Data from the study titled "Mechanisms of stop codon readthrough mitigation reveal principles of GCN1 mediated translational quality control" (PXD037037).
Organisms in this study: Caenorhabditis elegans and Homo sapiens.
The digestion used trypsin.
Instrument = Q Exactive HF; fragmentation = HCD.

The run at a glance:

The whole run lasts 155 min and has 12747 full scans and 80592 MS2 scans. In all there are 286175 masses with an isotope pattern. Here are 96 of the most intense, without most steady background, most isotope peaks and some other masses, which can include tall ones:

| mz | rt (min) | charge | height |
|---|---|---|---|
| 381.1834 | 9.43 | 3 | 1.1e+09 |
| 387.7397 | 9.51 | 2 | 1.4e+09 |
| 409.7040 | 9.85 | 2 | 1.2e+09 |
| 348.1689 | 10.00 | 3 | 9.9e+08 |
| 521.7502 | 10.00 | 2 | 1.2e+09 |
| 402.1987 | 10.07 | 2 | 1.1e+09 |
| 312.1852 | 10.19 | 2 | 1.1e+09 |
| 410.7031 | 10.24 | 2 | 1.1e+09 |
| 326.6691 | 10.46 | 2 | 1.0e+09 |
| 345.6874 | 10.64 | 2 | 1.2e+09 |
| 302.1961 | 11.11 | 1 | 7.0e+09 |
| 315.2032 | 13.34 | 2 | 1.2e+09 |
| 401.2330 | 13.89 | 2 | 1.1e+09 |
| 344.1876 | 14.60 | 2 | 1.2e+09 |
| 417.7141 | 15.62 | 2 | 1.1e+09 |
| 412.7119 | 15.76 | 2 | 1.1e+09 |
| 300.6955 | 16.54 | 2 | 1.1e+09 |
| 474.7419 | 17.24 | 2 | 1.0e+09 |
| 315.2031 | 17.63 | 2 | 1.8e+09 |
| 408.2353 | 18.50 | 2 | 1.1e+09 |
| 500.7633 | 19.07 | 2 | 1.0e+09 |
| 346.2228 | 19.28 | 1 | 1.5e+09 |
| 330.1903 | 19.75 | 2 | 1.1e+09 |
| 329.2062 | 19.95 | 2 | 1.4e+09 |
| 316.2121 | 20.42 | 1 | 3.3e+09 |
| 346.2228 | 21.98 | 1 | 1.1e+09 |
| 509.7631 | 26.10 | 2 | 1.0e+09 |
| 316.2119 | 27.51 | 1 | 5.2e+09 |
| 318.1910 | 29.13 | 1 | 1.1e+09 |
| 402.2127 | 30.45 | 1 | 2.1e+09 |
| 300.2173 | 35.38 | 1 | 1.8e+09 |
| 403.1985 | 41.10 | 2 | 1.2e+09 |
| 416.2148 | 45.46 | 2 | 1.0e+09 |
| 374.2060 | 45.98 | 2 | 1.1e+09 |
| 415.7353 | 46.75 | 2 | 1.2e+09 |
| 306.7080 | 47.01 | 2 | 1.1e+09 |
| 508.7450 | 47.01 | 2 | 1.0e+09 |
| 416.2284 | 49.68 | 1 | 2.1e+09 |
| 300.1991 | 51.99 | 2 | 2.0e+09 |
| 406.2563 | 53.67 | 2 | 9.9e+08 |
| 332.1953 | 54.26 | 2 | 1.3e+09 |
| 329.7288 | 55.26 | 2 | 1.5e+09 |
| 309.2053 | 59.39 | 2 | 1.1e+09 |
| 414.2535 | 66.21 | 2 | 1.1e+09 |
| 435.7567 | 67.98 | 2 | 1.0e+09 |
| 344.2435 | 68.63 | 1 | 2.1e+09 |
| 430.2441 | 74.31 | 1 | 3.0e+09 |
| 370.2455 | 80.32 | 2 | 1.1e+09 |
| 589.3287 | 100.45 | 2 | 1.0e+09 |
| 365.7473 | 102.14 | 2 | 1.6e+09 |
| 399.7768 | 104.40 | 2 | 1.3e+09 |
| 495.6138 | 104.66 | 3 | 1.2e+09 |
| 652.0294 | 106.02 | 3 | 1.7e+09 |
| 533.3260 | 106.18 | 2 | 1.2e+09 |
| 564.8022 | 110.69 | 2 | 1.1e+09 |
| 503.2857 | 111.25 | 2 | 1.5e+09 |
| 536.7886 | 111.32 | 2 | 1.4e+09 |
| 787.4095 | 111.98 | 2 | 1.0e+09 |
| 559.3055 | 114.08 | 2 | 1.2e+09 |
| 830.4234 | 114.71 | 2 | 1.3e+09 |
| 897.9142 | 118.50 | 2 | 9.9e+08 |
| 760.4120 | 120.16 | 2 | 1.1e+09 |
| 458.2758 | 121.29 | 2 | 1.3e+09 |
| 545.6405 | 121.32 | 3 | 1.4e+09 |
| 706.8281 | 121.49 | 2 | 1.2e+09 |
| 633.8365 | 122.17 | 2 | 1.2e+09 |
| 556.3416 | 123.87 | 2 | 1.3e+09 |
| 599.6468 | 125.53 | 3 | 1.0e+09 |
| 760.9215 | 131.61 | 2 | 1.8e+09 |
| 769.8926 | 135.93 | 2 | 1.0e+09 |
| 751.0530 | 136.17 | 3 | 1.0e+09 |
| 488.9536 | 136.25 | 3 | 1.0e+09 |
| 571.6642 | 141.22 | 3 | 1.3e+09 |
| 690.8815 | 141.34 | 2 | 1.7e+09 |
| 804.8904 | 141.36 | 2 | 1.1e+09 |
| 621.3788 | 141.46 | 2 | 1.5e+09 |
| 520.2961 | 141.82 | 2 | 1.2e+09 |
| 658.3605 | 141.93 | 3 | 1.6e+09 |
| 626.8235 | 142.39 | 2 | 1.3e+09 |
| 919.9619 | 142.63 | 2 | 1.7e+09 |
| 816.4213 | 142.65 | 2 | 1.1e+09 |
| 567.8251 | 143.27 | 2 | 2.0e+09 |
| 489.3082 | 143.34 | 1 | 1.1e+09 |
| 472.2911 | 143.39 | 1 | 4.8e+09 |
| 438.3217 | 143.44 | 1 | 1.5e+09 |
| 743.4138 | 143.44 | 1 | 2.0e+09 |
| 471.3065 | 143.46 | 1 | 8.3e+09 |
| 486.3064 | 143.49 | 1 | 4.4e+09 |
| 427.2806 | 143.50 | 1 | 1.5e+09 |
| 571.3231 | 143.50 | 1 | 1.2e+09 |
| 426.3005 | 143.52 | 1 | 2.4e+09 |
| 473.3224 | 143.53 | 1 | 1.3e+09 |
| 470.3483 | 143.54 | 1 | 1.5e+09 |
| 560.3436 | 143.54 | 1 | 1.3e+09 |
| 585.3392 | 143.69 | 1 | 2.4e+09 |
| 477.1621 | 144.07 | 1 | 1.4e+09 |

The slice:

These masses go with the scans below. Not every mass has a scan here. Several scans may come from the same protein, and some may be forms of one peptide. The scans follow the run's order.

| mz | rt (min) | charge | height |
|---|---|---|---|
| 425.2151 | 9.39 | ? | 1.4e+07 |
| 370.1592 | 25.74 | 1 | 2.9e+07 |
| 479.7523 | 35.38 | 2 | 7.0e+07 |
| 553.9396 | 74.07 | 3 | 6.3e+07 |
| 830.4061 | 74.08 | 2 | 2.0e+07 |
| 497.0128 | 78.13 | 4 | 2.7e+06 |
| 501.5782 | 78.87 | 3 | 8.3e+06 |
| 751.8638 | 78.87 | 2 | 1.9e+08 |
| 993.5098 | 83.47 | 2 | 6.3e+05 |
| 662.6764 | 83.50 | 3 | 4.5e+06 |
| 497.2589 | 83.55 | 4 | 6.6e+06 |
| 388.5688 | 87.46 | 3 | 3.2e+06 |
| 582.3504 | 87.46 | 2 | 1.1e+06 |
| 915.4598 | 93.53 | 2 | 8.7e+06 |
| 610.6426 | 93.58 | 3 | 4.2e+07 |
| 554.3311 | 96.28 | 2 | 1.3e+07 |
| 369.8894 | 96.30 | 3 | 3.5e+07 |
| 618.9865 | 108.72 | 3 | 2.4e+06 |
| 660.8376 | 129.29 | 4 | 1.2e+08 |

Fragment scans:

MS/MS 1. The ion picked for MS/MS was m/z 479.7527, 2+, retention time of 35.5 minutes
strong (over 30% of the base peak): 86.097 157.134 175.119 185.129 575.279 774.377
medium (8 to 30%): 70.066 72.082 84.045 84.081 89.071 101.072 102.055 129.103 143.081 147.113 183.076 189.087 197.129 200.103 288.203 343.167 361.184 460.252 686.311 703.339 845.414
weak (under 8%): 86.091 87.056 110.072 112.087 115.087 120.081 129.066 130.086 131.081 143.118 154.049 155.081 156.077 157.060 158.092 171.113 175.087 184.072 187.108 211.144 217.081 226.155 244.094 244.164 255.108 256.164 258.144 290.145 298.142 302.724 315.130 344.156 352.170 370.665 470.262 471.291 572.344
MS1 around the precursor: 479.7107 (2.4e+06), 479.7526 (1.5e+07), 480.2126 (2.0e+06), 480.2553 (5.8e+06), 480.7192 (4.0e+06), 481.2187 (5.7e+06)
Likeliest peptide: LAAQDVADR (confident)
Source protein: Small ribosomal subunit protein uS11 (rps-14, P48150)
Fragment matches: 72.08 = Imm-V, 84.05 = Imm-Q-NH3, 86.10 = Imm-L/I, 101.07 = Imm-Q, 112.09 = Imm-R-NH3, 115.09 = internal AA-CO, 143.08 = internal AA, 143.12 = internal VA-CO, 157.13 = a(2), 158.09 = y(1)-NH3, 171.11 = internal VA, 175.12 = y(1), 185.13 = b(2), 200.10 = internal AQ, 244.09 = internal QD, 256.16 = b(3), 290.15 = y(2), 315.13 = internal AQD, 344.16 = y(3)-NH3, 352.17 = y(6)++, 361.18 = y(3), 460.25 = y(4), 575.28 = y(5), 686.31 = y(6)-NH3, 703.34 = y(6), 774.38 = y(7), 845.41 = y(8)

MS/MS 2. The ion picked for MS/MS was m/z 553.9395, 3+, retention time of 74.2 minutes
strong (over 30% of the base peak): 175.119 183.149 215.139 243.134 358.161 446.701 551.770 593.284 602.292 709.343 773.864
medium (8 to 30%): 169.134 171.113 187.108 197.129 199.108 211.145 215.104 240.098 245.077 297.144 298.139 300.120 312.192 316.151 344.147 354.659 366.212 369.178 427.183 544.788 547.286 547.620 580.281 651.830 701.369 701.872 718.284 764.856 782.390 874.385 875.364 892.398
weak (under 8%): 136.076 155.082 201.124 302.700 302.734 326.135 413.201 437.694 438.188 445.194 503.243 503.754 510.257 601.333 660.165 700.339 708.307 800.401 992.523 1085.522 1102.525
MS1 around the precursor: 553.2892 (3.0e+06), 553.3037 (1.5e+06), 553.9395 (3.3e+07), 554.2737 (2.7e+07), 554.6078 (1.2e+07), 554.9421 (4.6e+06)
Likeliest peptide: no reliable match

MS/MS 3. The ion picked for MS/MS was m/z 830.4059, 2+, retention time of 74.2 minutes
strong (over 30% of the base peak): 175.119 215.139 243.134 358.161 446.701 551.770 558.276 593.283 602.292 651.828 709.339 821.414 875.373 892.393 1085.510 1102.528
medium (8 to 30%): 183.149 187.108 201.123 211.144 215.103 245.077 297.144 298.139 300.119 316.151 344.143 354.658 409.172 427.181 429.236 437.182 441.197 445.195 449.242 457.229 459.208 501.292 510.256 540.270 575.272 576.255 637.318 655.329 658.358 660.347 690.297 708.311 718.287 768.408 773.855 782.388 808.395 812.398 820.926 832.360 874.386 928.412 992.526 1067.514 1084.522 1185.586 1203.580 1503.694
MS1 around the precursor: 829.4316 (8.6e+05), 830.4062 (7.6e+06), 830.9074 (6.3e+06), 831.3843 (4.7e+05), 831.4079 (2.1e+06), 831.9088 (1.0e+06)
Likeliest peptide: not identified

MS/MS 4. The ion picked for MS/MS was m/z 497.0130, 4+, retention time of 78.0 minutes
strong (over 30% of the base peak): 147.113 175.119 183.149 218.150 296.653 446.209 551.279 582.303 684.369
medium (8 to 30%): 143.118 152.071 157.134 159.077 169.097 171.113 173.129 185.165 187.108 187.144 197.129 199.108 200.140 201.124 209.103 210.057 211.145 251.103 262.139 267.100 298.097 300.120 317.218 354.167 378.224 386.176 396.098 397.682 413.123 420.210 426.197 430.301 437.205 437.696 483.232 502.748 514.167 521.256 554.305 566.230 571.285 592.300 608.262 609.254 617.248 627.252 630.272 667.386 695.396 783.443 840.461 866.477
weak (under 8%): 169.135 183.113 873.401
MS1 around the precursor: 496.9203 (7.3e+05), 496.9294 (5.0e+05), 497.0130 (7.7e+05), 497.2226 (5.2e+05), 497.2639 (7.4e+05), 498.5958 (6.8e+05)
Likeliest peptide: IGRIEDVTPIPSDC(cam)TRR (confident)
Source protein: Small ribosomal subunit protein uS11 (rps-14, P48150)
Fragment matches: 143.12 = a(2), 171.11 = b(2), 175.12 = y(1), 296.65 = y(4)++, 300.12 = internal PSD, 354.17 = y(5)++, 397.68 = y(6)++, 437.21 = y(7)-H2O++, 437.70 = y(7)-NH3++, 446.21 = y(7)++, 502.75 = y(8)++, 551.28 = y(9)++, 592.30 = y(4), 684.37 = b(6), 783.44 = b(7), 866.48 = b(8)-H2O, 873.40 = y(7)-H2O

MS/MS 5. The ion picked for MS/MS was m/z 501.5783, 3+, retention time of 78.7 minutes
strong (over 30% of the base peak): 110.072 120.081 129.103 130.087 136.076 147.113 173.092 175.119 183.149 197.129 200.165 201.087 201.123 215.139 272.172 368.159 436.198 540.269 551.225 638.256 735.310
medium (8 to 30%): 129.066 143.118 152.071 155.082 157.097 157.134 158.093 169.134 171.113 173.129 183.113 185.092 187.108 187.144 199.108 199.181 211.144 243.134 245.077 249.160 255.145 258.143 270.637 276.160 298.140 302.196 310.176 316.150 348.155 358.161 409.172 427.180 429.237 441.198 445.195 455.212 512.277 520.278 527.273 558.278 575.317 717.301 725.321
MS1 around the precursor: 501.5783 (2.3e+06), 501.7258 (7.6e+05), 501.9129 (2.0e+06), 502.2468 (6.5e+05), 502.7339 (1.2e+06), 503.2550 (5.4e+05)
Likeliest peptide: IEDVTPIPSDC(cam)TR (confident)
Source protein: Small ribosomal subunit protein uS11 (rps-14, P48150)
Fragment matches: 158.09 = y(1)-NH3, 175.12 = y(1), 215.14 = a(2), 243.13 = b(2), 298.14 = internal DVT-H2O, 316.15 = internal DVT, 358.16 = b(3), 368.16 = y(6)++, 436.20 = y(3), 445.20 = internal EDVT, 540.27 = b(5)-H2O, 551.23 = y(4), 558.28 = b(5), 638.26 = y(5), 717.30 = y(6)-H2O, 735.31 = y(6)

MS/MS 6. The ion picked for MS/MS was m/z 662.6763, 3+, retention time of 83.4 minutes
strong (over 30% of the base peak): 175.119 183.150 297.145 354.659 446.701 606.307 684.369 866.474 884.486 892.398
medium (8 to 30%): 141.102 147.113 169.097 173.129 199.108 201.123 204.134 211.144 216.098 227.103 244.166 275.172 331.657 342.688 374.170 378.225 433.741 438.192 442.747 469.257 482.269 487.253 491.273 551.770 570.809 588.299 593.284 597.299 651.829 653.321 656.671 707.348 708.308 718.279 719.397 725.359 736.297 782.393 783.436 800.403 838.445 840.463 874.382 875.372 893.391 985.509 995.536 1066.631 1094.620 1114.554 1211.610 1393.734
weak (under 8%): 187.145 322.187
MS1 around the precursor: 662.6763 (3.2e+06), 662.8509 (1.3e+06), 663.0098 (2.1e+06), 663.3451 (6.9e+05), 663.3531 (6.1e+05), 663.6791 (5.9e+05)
Against scan 4, the neutral mass is about 0.98 Da heavier. Recurring here: scan 4's b(6), b(7) and y(1). Shifted by that mass, divided by the ion's charge: scan 4's y(4) to 593.28, y(4)++ to 297.15, y(5)++ to 354.66, y(7)++ to 446.70, y(9)++ to 551.77.
Likeliest peptide: IGRIEDVTPIPSDC(cam)TR(cit)R (probable)
Source protein: Small ribosomal subunit protein uS11 (rps-14, P48150)
Fragment matches: 173.13 = internal VT-CO, 175.12 = y(1), 183.15 = internal PI-CO, 199.11 = internal TP, 201.12 = internal VT, 211.14 = internal PI, 297.15 = y(4)++, 342.69 = b(6)++, 354.66 = y(5)++, 433.74 = b(8)-H2O++, 438.19 = y(7)-NH3++, 442.75 = b(8)++, 446.70 = y(7)++, 482.27 = b(9)-H2O++, 491.27 = b(9)++, 551.77 = y(9)++, 593.28 = y(4), 651.83 = y(11)++, 656.67 = p-H2O+++, 684.37 = b(6), 708.31 = y(5), 718.28 = internal PSDC(cam)TR(cit), 783.44 = b(7), 866.47 = b(8)-H2O, 874.38 = y(7)-H2O, 875.37 = y(7)-NH3, 884.49 = b(8), 892.40 = y(7), 1066.63 = a(10), 1094.62 = b(10), 1393.73 = b(13)

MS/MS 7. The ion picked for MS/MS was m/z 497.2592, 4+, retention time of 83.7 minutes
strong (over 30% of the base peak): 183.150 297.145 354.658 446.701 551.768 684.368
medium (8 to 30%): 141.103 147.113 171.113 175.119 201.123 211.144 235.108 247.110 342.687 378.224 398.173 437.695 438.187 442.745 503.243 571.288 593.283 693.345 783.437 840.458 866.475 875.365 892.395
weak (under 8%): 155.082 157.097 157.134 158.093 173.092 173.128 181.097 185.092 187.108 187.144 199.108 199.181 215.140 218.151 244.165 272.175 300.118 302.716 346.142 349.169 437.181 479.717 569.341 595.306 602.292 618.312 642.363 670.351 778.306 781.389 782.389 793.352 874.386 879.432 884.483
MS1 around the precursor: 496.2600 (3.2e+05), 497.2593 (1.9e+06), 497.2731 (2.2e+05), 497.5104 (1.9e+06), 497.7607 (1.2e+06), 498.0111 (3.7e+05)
Likeliest peptide: IGRIEDVTPIPSDC(cam)TR(cit)R (unlikely)
Source protein: Small ribosomal subunit protein uS11 (rps-14, P48150), if the peptide is right
Fragment matches: 157.10 = internal PS-CO, 158.09 = y(1)-NH3, 171.11 = b(2), 173.13 = internal VT-CO, 175.12 = y(1), 181.10 = internal TP-H2O, 183.15 = internal PI-CO, 185.09 = internal PS, 199.11 = internal TP, 201.12 = internal VT, 211.14 = internal PI, 297.15 = y(4)++, 300.12 = internal PSD, 342.69 = b(6)++, 346.14 = y(5)-NH3++, 354.66 = y(5)++, 398.17 = y(6)++, 437.70 = y(7)-H2O++, 438.19 = y(7)-NH3++, 442.75 = b(8)++, 446.70 = y(7)++, 503.24 = y(8)++, 551.77 = y(9)++, 569.34 = b(5), 593.28 = y(4), 602.29 = y(10)++, 684.37 = b(6), 783.44 = b(7), 866.48 = b(8)-H2O, 874.39 = y(7)-H2O, 875.37 = y(7)-NH3, 884.48 = b(8), 892.40 = y(7)

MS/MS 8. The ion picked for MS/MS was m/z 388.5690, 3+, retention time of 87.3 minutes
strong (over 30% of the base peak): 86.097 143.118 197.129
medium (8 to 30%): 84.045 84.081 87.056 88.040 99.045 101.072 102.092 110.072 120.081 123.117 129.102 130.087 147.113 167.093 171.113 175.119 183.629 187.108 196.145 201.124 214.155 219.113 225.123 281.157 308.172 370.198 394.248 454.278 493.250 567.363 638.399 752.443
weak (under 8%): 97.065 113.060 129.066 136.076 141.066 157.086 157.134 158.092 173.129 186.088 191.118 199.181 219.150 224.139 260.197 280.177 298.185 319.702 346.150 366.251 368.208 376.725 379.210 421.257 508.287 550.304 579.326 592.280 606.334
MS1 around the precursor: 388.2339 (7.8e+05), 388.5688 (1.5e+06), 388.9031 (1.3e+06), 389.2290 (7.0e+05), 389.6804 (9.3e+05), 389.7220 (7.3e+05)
Likeliest peptide: QLGINALH(cam)IK (probable)
Source protein: Small ribosomal subunit protein uS11 (rps-14, P48150)
Fragment matches: 84.05 = Imm-Q-NH3, 84.08 = Imm-K-NH3, 86.10 = Imm-L/I, 87.06 = Imm-N, 101.07 = a(1), 110.07 = Imm-H, 129.10 = y(1)-H2O, 130.09 = y(1)-NH3, 147.11 = y(1), 214.16 = a(2), 224.14 = b(2)-H2O, 225.12 = b(2)-NH3, 260.20 = y(2), 319.70 = y(5)++, 368.21 = y(6)-NH3++, 376.73 = y(6)++, 379.21 = internal ALH(cam), 394.25 = b(4)-H2O, 421.26 = internal LH(cam)I, 454.28 = y(3), 493.25 = internal NALH(cam), 508.29 = b(5)-H2O, 567.36 = y(4), 579.33 = b(6)-H2O, 638.40 = y(5), 752.44 = y(6)

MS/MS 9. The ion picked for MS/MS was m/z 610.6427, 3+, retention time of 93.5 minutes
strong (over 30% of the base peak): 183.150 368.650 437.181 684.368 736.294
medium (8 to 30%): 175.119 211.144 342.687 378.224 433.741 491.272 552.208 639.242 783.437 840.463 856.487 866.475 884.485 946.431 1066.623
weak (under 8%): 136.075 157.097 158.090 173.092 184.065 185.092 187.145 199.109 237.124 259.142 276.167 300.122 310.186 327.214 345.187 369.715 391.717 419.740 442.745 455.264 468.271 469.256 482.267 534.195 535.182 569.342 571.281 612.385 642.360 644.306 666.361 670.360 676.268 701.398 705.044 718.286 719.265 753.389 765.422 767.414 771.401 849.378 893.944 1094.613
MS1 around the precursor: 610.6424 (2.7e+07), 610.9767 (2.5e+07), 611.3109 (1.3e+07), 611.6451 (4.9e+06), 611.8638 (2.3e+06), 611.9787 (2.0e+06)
Likeliest peptide: no peptide assigned

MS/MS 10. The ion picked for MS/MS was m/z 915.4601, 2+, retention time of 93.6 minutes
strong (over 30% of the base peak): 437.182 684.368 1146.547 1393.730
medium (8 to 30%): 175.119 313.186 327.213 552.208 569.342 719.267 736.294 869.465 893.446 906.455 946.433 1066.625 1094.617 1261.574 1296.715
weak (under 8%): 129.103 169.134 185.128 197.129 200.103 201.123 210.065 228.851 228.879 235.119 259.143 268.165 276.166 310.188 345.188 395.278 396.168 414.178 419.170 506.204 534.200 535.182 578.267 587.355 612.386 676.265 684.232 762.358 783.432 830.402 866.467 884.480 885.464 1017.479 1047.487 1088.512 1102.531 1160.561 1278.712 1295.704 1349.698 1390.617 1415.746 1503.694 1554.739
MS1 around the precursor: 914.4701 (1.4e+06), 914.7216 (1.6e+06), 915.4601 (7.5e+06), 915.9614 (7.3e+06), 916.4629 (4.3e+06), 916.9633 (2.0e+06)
Likeliest peptide: unknown

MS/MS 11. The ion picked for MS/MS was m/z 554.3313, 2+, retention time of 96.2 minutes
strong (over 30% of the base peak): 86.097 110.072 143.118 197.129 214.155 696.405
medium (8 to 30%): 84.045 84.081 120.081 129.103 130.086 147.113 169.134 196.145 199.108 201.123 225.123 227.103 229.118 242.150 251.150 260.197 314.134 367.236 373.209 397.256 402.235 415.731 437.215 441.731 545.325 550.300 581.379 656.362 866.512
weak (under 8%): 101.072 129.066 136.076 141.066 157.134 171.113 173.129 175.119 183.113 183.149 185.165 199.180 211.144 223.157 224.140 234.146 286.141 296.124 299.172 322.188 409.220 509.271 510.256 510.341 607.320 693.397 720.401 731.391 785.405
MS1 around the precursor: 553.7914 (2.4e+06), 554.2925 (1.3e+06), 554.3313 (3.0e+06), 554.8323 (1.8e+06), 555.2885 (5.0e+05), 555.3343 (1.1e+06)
Relative to scan 8, the neutral mass is about 56.04 Da lighter. Recurring here: scan 8's y(1) and y(2). Shifted by that mass: scan 8's y(6) to 696.41.
Likeliest peptide: QLGIN(deam)ALHIK (confident)
Source protein: Small ribosomal subunit protein uS11 (rps-14, P48150)
Fragment matches: 84.05 = Imm-Q-NH3, 84.08 = Imm-K-NH3, 86.10 = Imm-L/I, 101.07 = a(1), 110.07 = Imm-H, 129.10 = y(1)-H2O, 130.09 = y(1)-NH3, 143.12 = internal LG-CO, 147.11 = y(1), 171.11 = internal LG, 201.12 = internal IN(deam)-CO, 214.16 = a(2), 223.16 = internal LH-CO, 224.14 = b(2)-H2O, 225.12 = b(2)-NH3, 229.12 = internal IN(deam), 242.15 = b(2), 251.15 = internal LH, 260.20 = y(2), 286.14 = internal GIN(deam), 299.17 = b(3), 322.19 = internal ALH, 397.26 = y(3), 415.73 = b(8)-H2O++, 437.22 = internal N(deam)ALH, 509.27 = b(5)-H2O, 510.26 = b(5)-NH3, 510.34 = y(4), 545.33 = p-H2O++, 581.38 = y(5), 693.40 = b(7)-H2O, 696.41 = y(6), 866.51 = y(8)

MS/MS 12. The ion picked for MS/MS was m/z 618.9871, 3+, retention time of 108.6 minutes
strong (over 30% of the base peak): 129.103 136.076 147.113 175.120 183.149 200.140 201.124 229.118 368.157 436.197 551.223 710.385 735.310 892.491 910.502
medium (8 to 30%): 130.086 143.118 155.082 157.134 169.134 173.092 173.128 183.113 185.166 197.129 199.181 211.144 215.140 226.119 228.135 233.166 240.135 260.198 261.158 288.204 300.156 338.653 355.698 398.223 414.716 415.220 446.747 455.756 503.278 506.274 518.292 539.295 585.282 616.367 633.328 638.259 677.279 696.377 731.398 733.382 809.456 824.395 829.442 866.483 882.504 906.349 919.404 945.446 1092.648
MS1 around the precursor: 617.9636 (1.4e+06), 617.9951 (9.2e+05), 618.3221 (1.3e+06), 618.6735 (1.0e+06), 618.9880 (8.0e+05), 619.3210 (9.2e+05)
Relative to scan 5, the neutral mass is about 352.23 Da heavier. The peaks in common include that scan's y(1), y(3), y(4), y(5), y(6) and y(6)++. Moved by the same mass: scan 5's b(3) to 710.39 (b(6) here), b(5) to 910.50 (b(8) here).
Likeliest peptide: (+26)-IGRIEDVTPIPSDC(cam)TR (likely)
Source protein: Small ribosomal subunit protein uS11 (rps-14, P48150), if the peptide is right
Fragment matches: 169.13 = a(2), 175.12 = y(1), 197.13 = b(2), 355.70 = b(6)++, 368.16 = y(6)++, 436.20 = y(3), 446.75 = b(8)-H2O++, 455.76 = b(8)++, 551.22 = y(4), 638.26 = y(5), 710.39 = b(6), 735.31 = y(6), 809.46 = b(7), 882.50 = a(8), 892.49 = b(8)-H2O, 910.50 = b(8), 945.45 = y(8)

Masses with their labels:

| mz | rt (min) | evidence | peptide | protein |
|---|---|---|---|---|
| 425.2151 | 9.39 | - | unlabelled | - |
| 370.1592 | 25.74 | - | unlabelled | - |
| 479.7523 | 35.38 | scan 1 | LAAQDVADR | rps-14 |
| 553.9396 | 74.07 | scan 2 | unlabelled | - |
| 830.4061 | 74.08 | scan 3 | unlabelled | - |
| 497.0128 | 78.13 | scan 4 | IGRIEDVTPIPSDC(cam)TRR | rps-14 |
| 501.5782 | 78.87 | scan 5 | IEDVTPIPSDC(cam)TR | rps-14 |
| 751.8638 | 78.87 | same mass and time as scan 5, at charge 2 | IEDVTPIPSDC(cam)TR | rps-14 |
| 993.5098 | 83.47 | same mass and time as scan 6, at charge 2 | IGRIEDVTPIPSDC(cam)TR(cit)R | rps-14 |
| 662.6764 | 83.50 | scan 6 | IGRIEDVTPIPSDC(cam)TR(cit)R | rps-14 |
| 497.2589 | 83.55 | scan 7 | IGRIEDVTPIPSDC(cam)TR(cit)R (only a guess) | rps-14, if the peptide is right |
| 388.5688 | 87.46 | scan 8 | QLGINALH(cam)IK | rps-14 |
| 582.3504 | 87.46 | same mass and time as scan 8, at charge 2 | QLGINALH(cam)IK | rps-14 |
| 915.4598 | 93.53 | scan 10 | unlabelled | - |
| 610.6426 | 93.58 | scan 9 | unlabelled | - |
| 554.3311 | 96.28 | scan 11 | QLGIN(deam)ALHIK | rps-14 |
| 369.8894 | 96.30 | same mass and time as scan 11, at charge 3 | QLGIN(deam)ALHIK | rps-14 |
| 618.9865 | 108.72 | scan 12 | (+26)-IGRIEDVTPIPSDC(cam)TR (uncertain) | rps-14, if the peptide is right |
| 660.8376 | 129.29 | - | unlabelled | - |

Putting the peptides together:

- Scans 1, 4, 5, 6, 8 and 11: 4 peptides of Small ribosomal subunit protein uS11 (rps-14, P48150). These scans cover residues 77-85, 88-97 and 127-143 of its 152 residues. Scans 7 and 12 may belong here too.